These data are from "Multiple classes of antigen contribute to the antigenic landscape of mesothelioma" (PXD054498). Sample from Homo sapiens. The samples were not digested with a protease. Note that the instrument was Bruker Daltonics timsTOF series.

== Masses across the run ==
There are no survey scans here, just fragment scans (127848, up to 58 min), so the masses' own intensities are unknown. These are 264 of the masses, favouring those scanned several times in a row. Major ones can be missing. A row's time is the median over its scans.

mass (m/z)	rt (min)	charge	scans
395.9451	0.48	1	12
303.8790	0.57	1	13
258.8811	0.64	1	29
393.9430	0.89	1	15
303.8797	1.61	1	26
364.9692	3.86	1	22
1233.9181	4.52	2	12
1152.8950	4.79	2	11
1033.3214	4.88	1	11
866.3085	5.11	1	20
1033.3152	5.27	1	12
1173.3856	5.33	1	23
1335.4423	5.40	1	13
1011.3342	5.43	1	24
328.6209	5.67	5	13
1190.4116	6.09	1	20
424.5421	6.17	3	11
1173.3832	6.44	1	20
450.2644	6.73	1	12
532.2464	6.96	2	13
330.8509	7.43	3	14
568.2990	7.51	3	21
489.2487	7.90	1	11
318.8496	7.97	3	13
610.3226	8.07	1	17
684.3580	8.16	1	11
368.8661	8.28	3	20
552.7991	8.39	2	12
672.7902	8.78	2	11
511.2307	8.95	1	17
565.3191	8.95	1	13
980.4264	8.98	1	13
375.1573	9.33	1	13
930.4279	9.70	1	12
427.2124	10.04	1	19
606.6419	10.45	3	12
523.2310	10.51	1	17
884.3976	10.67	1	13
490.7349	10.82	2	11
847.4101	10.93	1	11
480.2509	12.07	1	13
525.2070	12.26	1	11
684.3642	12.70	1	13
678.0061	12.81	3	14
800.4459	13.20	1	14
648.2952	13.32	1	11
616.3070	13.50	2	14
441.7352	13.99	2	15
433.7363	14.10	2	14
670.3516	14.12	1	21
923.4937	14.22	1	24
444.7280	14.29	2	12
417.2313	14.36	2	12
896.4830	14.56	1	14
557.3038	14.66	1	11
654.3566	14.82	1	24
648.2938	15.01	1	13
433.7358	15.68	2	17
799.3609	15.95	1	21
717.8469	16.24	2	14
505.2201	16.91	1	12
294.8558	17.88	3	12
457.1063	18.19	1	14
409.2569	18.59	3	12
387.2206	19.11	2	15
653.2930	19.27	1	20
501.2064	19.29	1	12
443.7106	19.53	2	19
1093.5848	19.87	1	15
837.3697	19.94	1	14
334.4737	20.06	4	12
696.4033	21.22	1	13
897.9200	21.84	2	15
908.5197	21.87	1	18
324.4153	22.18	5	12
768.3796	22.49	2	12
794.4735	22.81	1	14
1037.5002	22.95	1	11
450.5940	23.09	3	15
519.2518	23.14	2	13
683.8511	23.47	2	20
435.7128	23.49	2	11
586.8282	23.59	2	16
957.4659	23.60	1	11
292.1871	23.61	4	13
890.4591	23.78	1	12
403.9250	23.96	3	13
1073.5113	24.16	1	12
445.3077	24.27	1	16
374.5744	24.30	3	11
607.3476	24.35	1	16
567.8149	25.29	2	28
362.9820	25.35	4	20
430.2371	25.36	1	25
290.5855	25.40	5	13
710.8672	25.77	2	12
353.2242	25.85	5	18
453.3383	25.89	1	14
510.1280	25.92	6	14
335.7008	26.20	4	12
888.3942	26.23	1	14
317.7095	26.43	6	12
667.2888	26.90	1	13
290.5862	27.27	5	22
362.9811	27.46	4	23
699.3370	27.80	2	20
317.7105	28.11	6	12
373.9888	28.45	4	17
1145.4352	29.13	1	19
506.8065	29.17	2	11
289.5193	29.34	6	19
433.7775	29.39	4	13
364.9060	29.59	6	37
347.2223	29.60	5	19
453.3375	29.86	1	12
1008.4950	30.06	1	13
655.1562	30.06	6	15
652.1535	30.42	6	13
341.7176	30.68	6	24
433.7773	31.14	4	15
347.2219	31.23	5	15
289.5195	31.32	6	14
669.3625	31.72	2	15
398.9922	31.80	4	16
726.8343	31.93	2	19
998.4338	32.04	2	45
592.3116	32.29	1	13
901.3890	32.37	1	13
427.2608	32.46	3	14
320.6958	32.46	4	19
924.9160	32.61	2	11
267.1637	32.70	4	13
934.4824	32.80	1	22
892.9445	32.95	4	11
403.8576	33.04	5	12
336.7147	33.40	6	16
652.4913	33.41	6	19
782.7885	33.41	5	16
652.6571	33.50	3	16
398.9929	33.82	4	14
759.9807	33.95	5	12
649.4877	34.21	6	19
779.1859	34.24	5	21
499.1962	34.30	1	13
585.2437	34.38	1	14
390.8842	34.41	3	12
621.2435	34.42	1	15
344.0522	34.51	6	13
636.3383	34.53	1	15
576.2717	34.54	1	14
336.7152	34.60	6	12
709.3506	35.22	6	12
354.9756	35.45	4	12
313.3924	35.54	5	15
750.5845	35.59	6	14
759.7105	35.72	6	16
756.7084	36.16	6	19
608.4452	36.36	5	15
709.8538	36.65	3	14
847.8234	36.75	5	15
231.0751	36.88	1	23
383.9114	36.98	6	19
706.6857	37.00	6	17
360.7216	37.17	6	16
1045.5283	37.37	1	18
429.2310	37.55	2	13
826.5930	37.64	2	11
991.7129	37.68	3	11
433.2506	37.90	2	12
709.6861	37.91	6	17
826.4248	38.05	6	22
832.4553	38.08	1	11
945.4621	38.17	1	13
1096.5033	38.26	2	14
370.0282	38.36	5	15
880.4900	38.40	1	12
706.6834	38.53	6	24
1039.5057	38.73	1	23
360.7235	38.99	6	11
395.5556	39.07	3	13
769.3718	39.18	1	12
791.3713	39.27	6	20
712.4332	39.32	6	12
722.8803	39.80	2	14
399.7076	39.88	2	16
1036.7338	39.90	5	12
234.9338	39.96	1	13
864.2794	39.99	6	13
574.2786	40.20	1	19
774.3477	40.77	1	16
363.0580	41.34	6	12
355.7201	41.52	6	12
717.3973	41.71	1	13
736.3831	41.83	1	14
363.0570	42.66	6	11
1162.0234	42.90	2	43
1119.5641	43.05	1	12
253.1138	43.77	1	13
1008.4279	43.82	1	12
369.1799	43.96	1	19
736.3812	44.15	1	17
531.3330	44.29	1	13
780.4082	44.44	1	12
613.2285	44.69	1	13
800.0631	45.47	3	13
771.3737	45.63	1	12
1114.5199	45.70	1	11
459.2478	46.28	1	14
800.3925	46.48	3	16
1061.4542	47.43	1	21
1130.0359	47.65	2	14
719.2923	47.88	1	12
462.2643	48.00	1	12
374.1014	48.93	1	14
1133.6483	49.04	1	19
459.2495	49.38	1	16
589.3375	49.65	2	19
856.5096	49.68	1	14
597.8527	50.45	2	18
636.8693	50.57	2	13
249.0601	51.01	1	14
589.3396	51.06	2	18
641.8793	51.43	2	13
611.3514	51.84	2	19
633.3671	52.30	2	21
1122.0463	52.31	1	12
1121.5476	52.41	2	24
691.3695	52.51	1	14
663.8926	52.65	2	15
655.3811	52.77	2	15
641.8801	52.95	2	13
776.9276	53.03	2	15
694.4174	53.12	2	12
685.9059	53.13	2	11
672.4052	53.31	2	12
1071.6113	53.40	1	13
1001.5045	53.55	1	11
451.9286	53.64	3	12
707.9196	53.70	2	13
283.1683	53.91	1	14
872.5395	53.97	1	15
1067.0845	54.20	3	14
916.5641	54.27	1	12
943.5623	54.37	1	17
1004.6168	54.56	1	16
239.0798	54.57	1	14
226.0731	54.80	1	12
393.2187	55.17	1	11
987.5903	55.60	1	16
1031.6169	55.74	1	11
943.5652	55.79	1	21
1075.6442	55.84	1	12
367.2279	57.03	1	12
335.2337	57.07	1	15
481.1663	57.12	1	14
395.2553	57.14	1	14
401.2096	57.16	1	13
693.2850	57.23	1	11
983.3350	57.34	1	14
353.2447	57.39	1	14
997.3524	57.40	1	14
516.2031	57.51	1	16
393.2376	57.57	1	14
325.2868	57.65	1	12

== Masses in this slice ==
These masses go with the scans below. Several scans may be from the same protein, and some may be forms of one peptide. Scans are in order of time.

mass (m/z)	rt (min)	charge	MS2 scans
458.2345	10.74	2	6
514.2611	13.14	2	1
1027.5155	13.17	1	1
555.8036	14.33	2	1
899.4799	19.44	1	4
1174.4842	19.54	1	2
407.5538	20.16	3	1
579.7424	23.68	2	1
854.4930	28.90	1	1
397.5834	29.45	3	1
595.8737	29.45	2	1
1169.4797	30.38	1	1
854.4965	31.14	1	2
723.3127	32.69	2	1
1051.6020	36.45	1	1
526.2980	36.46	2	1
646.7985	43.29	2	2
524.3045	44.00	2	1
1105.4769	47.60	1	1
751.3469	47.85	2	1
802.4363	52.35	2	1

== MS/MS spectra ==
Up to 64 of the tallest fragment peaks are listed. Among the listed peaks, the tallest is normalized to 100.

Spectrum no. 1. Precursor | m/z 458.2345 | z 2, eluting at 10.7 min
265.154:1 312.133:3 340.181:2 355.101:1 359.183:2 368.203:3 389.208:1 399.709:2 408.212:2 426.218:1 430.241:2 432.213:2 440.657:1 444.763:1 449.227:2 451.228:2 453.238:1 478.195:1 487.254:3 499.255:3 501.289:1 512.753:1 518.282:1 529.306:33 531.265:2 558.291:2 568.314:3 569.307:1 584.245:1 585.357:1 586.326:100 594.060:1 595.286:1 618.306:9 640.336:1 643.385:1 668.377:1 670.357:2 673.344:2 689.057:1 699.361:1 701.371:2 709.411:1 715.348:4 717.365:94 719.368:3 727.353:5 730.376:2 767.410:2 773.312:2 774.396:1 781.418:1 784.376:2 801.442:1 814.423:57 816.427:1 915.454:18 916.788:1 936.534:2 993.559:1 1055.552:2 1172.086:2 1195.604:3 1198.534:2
Peptide candidates: not identified

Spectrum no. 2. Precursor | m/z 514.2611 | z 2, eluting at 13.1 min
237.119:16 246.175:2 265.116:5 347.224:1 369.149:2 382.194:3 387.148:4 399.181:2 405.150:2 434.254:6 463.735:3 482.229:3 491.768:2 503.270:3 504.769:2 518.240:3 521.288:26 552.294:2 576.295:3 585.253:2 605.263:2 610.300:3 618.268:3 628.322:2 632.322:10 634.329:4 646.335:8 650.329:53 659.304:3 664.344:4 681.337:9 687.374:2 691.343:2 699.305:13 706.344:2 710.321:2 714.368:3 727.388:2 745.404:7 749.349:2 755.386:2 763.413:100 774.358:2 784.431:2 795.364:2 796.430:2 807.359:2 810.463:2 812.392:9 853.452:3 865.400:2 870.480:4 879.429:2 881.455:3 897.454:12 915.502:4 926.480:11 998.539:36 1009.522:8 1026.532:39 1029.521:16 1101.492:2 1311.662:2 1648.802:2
Peptide candidates:
1) TYIESSTKV 0.99
Fragment annotation: 763.413 is y7 | 650.329 is y6 | 521.288 is y5 | 237.119 is a2 | 926.480 is y8 | 632.322 is y6-18 | 745.404 is y7-18 | 434.254 is y4 | 265.116 is b2 | 503.270 is y5-18 | 463.735 is y8^2+ | 246.175 is y2 | 347.224 is y3

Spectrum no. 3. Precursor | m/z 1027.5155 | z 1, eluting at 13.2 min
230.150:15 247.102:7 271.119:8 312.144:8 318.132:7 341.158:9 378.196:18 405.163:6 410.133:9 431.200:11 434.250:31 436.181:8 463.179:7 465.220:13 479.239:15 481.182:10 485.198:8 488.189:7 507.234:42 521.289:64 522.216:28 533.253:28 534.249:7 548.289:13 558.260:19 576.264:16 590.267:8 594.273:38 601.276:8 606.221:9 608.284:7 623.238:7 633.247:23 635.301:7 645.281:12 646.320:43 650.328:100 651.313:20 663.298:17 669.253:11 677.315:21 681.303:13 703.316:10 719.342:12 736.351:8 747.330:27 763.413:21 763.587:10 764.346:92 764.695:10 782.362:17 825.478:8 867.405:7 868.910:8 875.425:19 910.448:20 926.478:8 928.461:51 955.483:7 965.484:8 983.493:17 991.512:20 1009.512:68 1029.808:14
Same neutral mass as scan 2, in a different charge state and at about the same time. Recurring here: scan 2's y4, y5, y6, y7 and y8.
Peptide candidates:
1) TYIESSTKV 0.99
Fragment annotation: 650.328 is y6 | 764.346 is b7-18 | 1009.512 is parent-18 | 521.289 is y5 | 507.234 is b4 | 594.273 is b5 | 434.250 is y4 | 763.413 is y7 | 910.448 is b8 | 378.196 is b3 | 782.362 is b7 | 663.298 is b6-18 | 576.264 is b5-18 | 479.239 is a4 | 230.150 is internal TK | 681.303 is b6 | 926.478 is y8 | 405.163 is internal ESST

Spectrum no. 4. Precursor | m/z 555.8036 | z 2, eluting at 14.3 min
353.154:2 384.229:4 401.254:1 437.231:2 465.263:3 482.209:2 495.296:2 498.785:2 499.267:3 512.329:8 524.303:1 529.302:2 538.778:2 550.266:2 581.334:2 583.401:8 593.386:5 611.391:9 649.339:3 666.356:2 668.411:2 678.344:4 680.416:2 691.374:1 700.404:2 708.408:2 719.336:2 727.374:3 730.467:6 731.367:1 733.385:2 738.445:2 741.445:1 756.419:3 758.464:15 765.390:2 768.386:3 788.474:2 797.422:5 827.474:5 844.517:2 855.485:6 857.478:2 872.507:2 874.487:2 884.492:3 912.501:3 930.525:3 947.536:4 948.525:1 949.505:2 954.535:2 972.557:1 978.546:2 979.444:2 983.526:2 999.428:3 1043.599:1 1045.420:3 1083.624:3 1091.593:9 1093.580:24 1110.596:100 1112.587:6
Peptide candidates:
1) RVQKVFNGY 0.99
Fragment annotation: 1110.596 is parent | 758.464 is b6 | 611.391 is b5 | 583.401 is a5 | 512.329 is b4 | 730.467 is a6 | 855.485 is b7-17 | 593.386 is b5-18 | 384.229 is b3 | 912.501 is b8-17 | 727.374 is y6 | 465.263 is b8^2+ | 482.209 is y4-18 | 495.296 is b4-17 | 872.507 is b7 | 353.154 is y3 | 844.517 is a7 | 954.535 is y8 | 741.445 is b6-17

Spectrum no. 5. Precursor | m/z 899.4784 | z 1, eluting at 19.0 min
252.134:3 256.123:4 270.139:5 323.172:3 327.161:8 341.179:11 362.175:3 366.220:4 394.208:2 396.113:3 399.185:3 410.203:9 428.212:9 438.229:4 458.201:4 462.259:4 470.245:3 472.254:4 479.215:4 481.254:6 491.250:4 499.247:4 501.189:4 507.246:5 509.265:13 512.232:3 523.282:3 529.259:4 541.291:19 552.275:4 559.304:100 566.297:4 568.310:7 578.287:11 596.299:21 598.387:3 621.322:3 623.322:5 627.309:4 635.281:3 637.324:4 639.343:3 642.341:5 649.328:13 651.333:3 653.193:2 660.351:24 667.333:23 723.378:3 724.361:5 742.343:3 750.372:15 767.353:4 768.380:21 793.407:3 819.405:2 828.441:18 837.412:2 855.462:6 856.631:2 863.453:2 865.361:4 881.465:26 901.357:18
Peptide candidates:
1) APATPASATL 0.99
Fragment annotation: 559.304 is y6 | 881.465 is parent-18 | 660.351 is y7 | 667.333 is b8 | 596.299 is b7 | 768.380 is b9 | 541.291 is y6-18 | 828.441 is y9 | 750.372 is b9-18 | 649.328 is b8-18 | 509.265 is b6 | 578.287 is b7-18 | 341.179 is b4 | 428.212 is internal PASAT | 327.161 is internal PASA | 568.310 is a7 | 270.139 is internal PAT | 642.341 is y7-18 | 491.250 is b6-18 | 462.259 is y5 | 256.123 is internal PAS | 438.229 is b5 | 252.134 is internal PAT-18 | 639.343 is a8

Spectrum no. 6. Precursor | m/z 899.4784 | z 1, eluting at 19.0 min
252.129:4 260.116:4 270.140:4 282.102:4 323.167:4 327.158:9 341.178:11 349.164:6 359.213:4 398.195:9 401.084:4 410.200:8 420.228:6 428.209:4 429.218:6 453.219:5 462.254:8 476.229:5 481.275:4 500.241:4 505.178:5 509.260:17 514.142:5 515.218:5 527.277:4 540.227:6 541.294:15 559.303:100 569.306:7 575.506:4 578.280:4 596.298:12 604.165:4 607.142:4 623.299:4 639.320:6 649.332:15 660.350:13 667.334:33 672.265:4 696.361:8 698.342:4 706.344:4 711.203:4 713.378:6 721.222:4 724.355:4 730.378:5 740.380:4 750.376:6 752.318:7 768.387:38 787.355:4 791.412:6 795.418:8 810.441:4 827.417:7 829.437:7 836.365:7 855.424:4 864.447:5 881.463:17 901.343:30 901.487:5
Same precursor as scan 5 and at about the same time. Recurring here: that scan's b4, b7, b8, b9, y5, y6 and y7.
Peptide candidates:
1) APATPASATL 0.99
Fragment annotation: 559.303 is y6 | 768.387 is b9 | 667.334 is b8 | 881.463 is parent-18 | 541.294 is y6-18 | 660.350 is y7 | 596.298 is b7 | 341.178 is b4 | 327.158 is internal PASA | 462.254 is y5 | 713.378 is y8-18 | 750.376 is b9-18 | 270.140 is internal PAT | 428.209 is internal PASAT | 252.129 is internal PAT-18 | 740.380 is a9

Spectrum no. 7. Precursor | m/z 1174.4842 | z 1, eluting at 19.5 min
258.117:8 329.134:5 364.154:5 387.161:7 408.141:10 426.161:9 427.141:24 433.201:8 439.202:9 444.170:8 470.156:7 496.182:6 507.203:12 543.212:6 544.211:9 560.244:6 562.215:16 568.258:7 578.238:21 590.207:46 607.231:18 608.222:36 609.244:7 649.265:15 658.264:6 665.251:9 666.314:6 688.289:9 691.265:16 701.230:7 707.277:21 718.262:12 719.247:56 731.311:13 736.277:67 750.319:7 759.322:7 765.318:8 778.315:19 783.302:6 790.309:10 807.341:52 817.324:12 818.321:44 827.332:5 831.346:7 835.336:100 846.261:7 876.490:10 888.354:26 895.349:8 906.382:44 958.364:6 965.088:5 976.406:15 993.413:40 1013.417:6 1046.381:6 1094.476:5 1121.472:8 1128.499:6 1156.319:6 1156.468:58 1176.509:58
Peptide candidates:
1) QEADYEVASY 0.99
Fragment annotation: 835.336 is b7 | 736.277 is b6 | 1156.468 is parent-18 | 719.247 is b6-17 | 807.341 is a7 | 590.207 is b5-17 | 818.321 is b7-17 | 906.382 is b8 | 993.413 is b9 | 888.354 is b8-18 | 607.231 is b5 | 976.406 is b9-17 | 731.311 is y6 | 507.203 is internal DYEV | 817.324 is b7-18 | 718.262 is b6-18 | 408.141 is internal DYE | 444.170 is b4 | 568.258 is y5

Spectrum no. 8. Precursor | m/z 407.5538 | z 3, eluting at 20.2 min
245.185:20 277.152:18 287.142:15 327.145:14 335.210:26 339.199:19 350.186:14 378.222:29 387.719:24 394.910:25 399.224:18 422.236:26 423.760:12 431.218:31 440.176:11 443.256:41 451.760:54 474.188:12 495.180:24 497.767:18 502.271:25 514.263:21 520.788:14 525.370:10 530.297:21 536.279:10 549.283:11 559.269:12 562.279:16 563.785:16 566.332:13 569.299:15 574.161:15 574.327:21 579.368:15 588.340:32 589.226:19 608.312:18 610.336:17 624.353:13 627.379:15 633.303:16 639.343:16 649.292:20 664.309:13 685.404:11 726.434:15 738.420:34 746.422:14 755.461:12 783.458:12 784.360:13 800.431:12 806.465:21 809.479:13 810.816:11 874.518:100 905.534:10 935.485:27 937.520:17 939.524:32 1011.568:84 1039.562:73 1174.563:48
Peptide candidates:
1) REISRIFHY 0.98
Fragment annotation: 1011.568 is a8 | 1039.562 is b8 | 451.760 is b7^2+ | 443.256 is b7-17^2+ | 738.420 is b6-17 | 378.222 is b6^2+ | 935.485 is y7 | 399.224 is b3 | 624.353 is b5-18 | 755.461 is b6

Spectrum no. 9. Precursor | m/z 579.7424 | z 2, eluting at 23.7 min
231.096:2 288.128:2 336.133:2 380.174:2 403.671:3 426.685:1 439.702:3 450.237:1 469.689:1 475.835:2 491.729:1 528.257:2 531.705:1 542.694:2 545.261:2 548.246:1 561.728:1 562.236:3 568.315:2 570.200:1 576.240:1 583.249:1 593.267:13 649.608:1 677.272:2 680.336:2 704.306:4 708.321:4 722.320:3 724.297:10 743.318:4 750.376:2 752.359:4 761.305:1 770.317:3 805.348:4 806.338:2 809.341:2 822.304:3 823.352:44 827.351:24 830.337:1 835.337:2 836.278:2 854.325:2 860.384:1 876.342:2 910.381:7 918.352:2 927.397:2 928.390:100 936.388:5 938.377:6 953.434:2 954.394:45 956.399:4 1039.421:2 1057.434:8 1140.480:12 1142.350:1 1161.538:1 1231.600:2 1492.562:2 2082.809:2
Peptide candidates:
1) TETGRYDMW 0.99
Fragment annotation: 928.390 is y7 | 954.394 is b8 | 823.352 is b7 | 827.351 is y6 | 1057.434 is y8 | 910.381 is y7-18 | 936.388 is b8-18 | 805.348 is b7-18 | 708.321 is b6 | 403.671 is b7-17^2+ | 770.317 is y5 | 545.261 is b5 | 1039.421 is y8-18 | 809.341 is y6-18 | 680.336 is a6 | 336.133 is y2 | 806.338 is b7-17 | 231.096 is b2

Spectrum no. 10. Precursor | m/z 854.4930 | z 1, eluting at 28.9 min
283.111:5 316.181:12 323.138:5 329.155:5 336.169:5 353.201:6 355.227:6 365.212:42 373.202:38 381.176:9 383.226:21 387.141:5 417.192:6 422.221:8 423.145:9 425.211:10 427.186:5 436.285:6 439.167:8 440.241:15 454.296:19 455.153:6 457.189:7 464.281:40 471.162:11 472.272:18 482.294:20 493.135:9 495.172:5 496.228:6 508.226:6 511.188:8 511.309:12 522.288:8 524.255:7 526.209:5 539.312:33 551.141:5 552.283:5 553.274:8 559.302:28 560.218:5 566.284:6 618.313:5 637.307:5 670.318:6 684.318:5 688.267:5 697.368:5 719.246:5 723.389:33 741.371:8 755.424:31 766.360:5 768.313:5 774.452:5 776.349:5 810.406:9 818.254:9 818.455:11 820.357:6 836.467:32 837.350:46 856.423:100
Peptide candidates:
1) VPVSVGPSL 0.98
Fragment annotation: 365.212 is b4-18 | 464.281 is b5-18 | 373.202 is y4 | 539.312 is b6 | 723.389 is b8 | 836.467 is parent-18 | 755.424 is y8 | 559.302 is y6 | 383.226 is b4 | 482.294 is b5 | 454.296 is a5 | 472.272 is y5 | 440.241 is internal PVSVG | 316.181 is y3 | 355.227 is a4

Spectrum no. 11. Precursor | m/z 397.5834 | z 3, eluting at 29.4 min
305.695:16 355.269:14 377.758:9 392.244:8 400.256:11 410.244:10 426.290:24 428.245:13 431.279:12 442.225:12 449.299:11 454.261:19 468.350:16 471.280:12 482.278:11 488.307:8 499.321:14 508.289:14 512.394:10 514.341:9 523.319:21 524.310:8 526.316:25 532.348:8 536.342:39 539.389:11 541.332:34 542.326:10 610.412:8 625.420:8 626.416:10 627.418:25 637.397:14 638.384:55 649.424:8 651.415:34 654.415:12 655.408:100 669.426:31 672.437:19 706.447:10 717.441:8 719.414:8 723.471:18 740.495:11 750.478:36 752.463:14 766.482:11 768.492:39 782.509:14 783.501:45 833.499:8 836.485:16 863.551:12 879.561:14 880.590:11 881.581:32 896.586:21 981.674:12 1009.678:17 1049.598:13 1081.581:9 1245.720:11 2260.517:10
Peptide candidates:
1) KVKDALKLLY 0.99
Fragment annotation: 655.408 is b6 | 638.384 is b6-17 | 783.501 is b7 | 536.342 is y4 | 627.418 is a6 | 523.319 is y9-17^2+ | 896.586 is b8 | 454.261 is b4-17 | 1009.678 is b9 | 468.350 is internal LKLL | 879.561 is b8-17 | 637.397 is b6-18 | 355.269 is internal LKL | 428.245 is internal KDAL | 981.674 is a9 | 766.482 is b7-17 | 542.326 is b5 | 649.424 is y5 | 524.310 is b5-18

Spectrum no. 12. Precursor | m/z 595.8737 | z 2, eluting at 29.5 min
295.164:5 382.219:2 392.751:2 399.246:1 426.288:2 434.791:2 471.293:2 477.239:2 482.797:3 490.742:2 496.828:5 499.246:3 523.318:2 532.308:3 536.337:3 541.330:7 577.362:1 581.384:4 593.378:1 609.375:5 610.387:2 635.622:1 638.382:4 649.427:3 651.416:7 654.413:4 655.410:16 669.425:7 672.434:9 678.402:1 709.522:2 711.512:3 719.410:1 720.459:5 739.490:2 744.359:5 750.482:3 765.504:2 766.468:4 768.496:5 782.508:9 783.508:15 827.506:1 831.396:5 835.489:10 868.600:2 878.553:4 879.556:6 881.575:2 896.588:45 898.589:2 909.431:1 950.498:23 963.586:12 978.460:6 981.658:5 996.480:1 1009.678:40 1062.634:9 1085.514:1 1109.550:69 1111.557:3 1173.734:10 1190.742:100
Same neutral mass as scan 11, at another charge and at about the same time. The peaks in common include scan 11's b6, b7, b8, b9, y4 and y5.
Peptide candidates:
1) KVKDALKLLY 0.99
Fragment annotation: 1190.742 is parent | 896.588 is b8 | 1009.678 is b9 | 655.410 is b6 | 783.508 is b7 | 963.586 is y8 | 835.489 is y7 | 1062.634 is y9 | 879.556 is b8-17 | 496.828 is b9-17^2+ | 295.164 is y2 | 720.459 is y6 | 638.382 is b6-17 | 766.468 is b7-17 | 536.337 is y4 | 649.427 is y5 | 471.293 is b4 | 765.504 is b7-18 | 868.600 is a8 | 523.318 is y9-17^2+

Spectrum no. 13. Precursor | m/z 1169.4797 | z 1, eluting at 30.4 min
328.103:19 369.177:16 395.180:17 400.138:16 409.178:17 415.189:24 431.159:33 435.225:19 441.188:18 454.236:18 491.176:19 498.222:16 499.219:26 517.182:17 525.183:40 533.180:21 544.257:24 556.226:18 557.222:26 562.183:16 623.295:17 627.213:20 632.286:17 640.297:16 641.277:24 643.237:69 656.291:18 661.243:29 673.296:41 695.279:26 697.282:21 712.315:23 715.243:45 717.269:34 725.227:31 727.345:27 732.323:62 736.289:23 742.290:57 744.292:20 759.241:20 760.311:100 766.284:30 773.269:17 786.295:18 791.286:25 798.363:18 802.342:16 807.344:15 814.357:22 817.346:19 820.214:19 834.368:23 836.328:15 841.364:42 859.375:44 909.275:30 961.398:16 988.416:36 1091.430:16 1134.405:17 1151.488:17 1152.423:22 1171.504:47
Peptide candidates:
1) WEDETVVEY 0.90
Fragment annotation: 760.311 is b6 | 643.237 is b5-18 | 732.323 is a6 | 742.290 is b6-18 | 859.375 is b7 | 841.364 is b7-18 | 988.416 is b8 | 431.159 is b3 | 661.243 is b5 | 1151.488 is parent-18

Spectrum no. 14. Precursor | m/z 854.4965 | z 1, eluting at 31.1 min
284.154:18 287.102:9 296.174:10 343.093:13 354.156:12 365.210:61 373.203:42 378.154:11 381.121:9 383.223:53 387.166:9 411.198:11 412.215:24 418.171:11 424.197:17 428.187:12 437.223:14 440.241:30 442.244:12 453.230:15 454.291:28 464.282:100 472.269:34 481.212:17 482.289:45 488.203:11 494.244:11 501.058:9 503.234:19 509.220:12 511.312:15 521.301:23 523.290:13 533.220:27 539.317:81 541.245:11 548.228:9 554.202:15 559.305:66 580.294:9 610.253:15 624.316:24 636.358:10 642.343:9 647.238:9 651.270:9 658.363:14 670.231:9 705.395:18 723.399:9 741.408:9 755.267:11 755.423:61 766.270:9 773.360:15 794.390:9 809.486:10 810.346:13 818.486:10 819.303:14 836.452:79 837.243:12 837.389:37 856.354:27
The same precursor as scan 10, but 2 min later. The peaks in common include that scan's b4, b5, b6, b8, y4, y5, y6 and y8.
Peptide candidates:
1) VPVSVGPSL 0.99
Fragment annotation: 464.282 is b5-18 | 539.317 is b6 | 836.452 is parent-18 | 559.305 is y6 | 755.423 is y8 | 365.210 is b4-18 | 383.223 is b4 | 482.289 is b5 | 373.203 is y4 | 472.269 is y5 | 440.241 is internal PVSVG | 454.291 is a5 | 521.301 is b6-18 | 284.154 is internal PVS | 705.395 is b8-18 | 511.312 is a6 | 658.363 is y7 | 636.358 is b7 | 723.399 is b8

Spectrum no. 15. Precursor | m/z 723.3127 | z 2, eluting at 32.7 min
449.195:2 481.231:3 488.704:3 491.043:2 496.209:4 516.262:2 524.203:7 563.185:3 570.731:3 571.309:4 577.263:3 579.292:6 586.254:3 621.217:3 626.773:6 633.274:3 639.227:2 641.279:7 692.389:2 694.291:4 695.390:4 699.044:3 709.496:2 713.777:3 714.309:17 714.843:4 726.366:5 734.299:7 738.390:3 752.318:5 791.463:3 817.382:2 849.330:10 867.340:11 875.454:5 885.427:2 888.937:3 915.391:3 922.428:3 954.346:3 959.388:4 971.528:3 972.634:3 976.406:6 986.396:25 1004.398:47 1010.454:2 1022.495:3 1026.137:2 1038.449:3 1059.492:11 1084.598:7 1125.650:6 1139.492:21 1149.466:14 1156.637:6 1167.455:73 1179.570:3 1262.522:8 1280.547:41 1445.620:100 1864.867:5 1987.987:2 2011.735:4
Peptide candidates:
1) EEQHDLDHYLF 0.99
Fragment annotation: 1445.620 is parent | 1167.455 is b9 | 1004.398 is b8 | 1280.547 is b10 | 986.396 is b8-18 | 714.309 is parent-18^2+ | 1149.466 is b9-18 | 1059.492 is y8 | 867.340 is b7 | 849.330 is b7-18 | 1262.522 is b10-18 | 524.203 is b4 | 734.299 is b6-18 | 579.292 is y4 | 976.406 is a8 | 752.318 is b6 | 496.209 is a4 | 621.217 is b5-18 | 922.428 is y7 | 639.227 is b5

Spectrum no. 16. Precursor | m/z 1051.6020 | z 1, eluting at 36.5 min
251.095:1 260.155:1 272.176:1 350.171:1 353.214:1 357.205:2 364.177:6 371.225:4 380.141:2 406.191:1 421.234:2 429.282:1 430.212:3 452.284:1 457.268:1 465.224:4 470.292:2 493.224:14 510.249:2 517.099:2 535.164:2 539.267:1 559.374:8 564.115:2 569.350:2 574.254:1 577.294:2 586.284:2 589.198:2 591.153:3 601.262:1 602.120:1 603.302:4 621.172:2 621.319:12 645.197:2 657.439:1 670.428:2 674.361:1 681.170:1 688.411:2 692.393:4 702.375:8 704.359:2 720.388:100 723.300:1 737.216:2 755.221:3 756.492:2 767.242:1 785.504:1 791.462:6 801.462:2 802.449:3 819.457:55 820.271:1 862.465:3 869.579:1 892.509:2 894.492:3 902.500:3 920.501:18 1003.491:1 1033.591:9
Peptide candidates:
1) SYLEKVVTL 0.99
Fragment annotation: 720.388 is b6 | 819.457 is b7 | 920.501 is b8 | 493.224 is b4 | 621.319 is b5 | 1033.591 is parent-18 | 702.375 is b6-18 | 559.374 is y5 | 364.177 is b3 | 791.462 is a7 | 692.393 is a6 | 371.225 is internal LEK | 465.224 is a4 | 603.302 is b5-18 | 902.500 is b8-18 | 688.411 is y6 | 357.205 is internal EKV | 801.462 is b7-18 | 470.292 is internal LEKV | 892.509 is a8 | 353.214 is internal LEK-18 | 251.095 is b2 | 406.191 is internal YLE

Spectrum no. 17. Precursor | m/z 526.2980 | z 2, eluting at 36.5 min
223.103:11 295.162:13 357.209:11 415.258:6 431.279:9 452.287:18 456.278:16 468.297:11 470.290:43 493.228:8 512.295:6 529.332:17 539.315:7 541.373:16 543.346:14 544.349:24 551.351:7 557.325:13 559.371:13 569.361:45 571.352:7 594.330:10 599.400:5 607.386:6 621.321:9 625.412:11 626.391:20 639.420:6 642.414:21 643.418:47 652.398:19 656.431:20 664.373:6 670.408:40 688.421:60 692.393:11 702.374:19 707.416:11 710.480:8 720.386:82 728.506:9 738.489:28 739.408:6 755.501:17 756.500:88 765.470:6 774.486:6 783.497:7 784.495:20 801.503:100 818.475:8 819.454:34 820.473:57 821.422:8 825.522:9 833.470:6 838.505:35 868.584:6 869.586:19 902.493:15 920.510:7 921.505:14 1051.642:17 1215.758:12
Same neutral mass as scan 16, in a different charge state and at about the same time. Shared peaks include scan 16's b4, b5, b6, b7, b8, y5 and y6.
Peptide candidates:
1) SYLEKVVTL 0.99
Fragment annotation: 801.503 is y7 | 720.386 is b6 | 688.421 is y6 | 470.290 is internal LEKV | 670.408 is y6-18 | 819.454 is b7 | 702.374 is b6-18 | 541.373 is y5-18 | 456.278 is internal EKVV | 902.493 is b8-18 | 559.371 is y5 | 223.103 is a2 | 692.393 is a6 | 357.209 is internal EKV | 431.279 is y4 | 621.321 is b5 | 493.228 is b4 | 920.510 is b8 | 783.497 is y7-18

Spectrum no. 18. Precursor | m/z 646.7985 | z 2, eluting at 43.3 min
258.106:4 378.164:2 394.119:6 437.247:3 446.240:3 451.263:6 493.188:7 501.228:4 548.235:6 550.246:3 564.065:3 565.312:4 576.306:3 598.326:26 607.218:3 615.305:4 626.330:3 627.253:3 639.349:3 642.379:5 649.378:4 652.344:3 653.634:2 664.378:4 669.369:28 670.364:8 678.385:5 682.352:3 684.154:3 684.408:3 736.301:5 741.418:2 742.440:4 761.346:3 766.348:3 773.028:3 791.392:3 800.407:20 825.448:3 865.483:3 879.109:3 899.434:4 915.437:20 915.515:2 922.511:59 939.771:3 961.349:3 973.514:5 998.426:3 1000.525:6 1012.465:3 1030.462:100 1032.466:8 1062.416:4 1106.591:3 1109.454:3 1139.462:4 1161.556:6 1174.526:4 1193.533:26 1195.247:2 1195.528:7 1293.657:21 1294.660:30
Peptide candidates:
1) VYDDMAFRYL 0.99
Fragment annotation: 1030.462 is y8 | 669.369 is y5 | 1193.533 is y9 | 598.326 is y4 | 800.407 is y6 | 915.437 is y7 | 670.364 is y5 isotope | 493.188 is b4 | 394.119 is internal YDD | 451.263 is y3 | 1012.465 is y8-18 | 652.344 is y5-17 | 998.426 is b8 | 378.164 is b3
Probably mixed in: GEALPFIQRVY, charge 2, m/z 646.85; its peaks: 258.106 is b3 | 437.247 is y3 | 565.312 is y4 | 615.305 is b6 | 678.385 is y5 | 825.448 is y6 | 922.511 is y7

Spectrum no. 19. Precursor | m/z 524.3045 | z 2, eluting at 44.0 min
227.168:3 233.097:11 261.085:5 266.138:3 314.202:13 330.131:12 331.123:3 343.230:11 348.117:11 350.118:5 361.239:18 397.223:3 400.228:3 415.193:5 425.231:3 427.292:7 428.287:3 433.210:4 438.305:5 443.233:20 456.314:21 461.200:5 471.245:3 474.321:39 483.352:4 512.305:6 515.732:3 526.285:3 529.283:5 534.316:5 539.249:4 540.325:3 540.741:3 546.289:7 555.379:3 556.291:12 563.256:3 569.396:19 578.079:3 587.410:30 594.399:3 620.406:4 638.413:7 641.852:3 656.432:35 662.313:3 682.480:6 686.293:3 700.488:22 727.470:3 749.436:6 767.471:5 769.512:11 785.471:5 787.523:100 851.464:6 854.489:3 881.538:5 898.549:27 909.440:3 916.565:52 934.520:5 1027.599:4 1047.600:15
Peptide candidates:
1) MESLLLKTL 0.99
Fragment annotation: 787.523 is y7 | 916.565 is y8 | 474.321 is y4 | 587.410 is y5 | 898.549 is y8-18 | 700.488 is y6 | 456.314 is y4-18 | 569.396 is y5-18 | 361.239 is y3 | 1047.600 is parent | 314.202 is internal SLL | 769.512 is y7-18 | 343.230 is y3-18 | 348.117 is b3 | 427.292 is internal SLLL | 682.480 is y6-18 | 261.085 is b2 | 461.200 is b4 | 433.210 is a4 | 227.168 is internal LL

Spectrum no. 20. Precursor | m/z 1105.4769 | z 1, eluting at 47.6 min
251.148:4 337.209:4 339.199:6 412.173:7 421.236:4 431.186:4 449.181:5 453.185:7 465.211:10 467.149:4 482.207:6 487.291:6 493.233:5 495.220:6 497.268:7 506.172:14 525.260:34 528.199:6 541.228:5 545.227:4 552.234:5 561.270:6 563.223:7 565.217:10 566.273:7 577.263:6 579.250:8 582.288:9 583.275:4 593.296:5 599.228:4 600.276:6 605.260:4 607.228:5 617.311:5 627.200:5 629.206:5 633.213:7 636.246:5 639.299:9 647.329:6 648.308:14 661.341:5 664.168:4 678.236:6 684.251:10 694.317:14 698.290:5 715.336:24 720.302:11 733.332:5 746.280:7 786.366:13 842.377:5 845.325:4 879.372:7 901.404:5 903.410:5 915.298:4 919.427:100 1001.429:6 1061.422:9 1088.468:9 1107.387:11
Peptide candidates:
1) GEPQIGGFDW 0.99
Fragment annotation: 919.427 is y8 | 525.260 is b5 | 694.317 is y6 | 786.366 is b8 | 582.288 is b6 | 639.299 is b7 | 1088.468 is parent-17 | 497.268 is a5 | 412.173 is b4 | 563.223 is y5-18 | 339.199 is internal PQI | 449.181 is y3-18 | 901.404 is b9

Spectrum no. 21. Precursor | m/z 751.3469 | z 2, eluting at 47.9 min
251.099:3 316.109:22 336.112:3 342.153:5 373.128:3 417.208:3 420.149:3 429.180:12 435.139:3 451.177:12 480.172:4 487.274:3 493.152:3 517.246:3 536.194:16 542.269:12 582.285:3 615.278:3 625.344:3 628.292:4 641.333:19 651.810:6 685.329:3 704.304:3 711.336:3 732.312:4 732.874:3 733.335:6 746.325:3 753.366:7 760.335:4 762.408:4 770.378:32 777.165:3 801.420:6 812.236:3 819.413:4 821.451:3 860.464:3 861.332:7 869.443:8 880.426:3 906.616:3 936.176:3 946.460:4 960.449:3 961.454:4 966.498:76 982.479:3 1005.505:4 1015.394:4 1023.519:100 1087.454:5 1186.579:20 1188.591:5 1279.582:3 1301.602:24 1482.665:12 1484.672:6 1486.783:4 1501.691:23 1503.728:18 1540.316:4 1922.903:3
Peptide candidates:
1) AEDYGPVEVISHW 0.99
Fragment annotation: 1023.519 is y9 | 966.498 is y8 | 770.378 is y6 | 1301.602 is y11 | 1501.691 is parent | 316.109 is b3 | 1186.579 is y10 | 641.333 is y5 | 536.194 is b5 | 429.180 is y3 | 542.269 is y4 | 869.443 is y7 | 342.153 is y2 | 732.312 is b7 | 1005.505 is y9-18 | 625.344 is internal PVEVIS | 336.112 is internal DYG | 417.208 is internal YGPV | 1279.582 is b12-18

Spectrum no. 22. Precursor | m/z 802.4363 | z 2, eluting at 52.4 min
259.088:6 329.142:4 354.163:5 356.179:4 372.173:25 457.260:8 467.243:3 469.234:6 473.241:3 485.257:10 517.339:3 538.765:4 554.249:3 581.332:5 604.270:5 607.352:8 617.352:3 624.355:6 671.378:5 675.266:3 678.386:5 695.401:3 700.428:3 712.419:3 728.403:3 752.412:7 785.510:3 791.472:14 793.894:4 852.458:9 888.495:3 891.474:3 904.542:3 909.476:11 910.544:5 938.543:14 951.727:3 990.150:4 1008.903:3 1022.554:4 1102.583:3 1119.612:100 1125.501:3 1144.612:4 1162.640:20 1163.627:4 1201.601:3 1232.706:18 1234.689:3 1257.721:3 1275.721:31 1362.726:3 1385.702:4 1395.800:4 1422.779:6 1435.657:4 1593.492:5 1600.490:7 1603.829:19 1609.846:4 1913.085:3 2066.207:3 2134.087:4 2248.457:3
Peptide candidates:
1) EEILPLGPNKALFY 0.99
Fragment annotation: 1119.612 is y10 | 1275.721 is b12 | 372.173 is b3 | 1162.640 is b11 | 1232.706 is y11 | 909.476 is y8 | 485.257 is b4 | 852.458 is y7 | 457.260 is a4 | 607.352 is internal PLGPNK | 752.412 is b7 | 1422.779 is b13 | 259.088 is b2 | 354.163 is b3-18 | 671.378 is internal PNKALF | 329.142 is y2 | 1144.612 is b11-18 | 1022.554 is y9 | 1163.627 is b11 isotope | 1257.721 is b12-18 | 695.401 is b6 | 467.243 is b4-18 | 1102.583 is y10-17

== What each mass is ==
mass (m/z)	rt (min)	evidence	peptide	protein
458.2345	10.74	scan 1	unknown	-
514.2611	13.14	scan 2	TYIESSTKV	CLPTM1
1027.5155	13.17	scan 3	TYIESSTKV	CLPTM1
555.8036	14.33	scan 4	RVQKVFNGY	ST14
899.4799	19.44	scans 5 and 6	APATPASATL	ABI3
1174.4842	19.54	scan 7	QEADYEVASY	FAM120B
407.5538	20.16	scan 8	REISRIFHY	FAM120B
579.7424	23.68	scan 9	TETGRYDMW	GPR65
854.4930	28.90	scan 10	VPVSVGPSL	HIPK1
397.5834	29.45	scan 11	KVKDALKLLY	ST14
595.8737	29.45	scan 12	KVKDALKLLY	ST14
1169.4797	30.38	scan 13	WEDETVVEY	GPR65
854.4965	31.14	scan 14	VPVSVGPSL	HIPK1
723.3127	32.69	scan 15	EEQHDLDHYLF	GPR65
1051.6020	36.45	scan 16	SYLEKVVTL	ABI3
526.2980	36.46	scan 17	SYLEKVVTL	ABI3
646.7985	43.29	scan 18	VYDDMAFRYL	CLPTM1
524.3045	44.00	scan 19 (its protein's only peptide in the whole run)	MESLLLKTL	HEATR3 (rests on one peptide)
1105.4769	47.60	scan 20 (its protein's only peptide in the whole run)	GEPQIGGFDW	GALNT12 (rests on one peptide)
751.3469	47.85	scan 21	AEDYGPVEVISHW	CLPTM1
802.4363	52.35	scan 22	EEILPLGPNKALFY	FAM120B

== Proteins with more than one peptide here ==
- Scans 2, 3, 18 and 21: 3 peptides of Putative lipid scramblase CLPTM1 (CLPTM1, O96005). These scans cover residues 226-238 and 462-479 of its 669 residues.
- Scans 4, 11 and 12: 2 peptides of Suppressor of tumorigenicity 14 protein (ST14, Q9Y5Y6). These scans cover residues 85-93 and 119-128 of its 855 residues.
- Scans 5, 6, 16 and 17: 2 peptides of ABI gene family member 3 (ABI3, Q9P2A4). These scans cover residues 173-182 and 308-316 of its 366 residues.
- Scans 7, 8 and 22: 3 peptides of Constitutive coactivator of peroxisome proliferator-activated receptor gamma (FAM120B, Q96EK7). These scans cover residues 110-118, 157-166 and 285-298 of its 910 residues.
- Scans 9, 13 and 15: 3 peptides of G-protein coupled receptor 65 (GPR65, Q8IYL9). These scans cover residues 7-17, 151-159 and 294-302 of its 337 residues.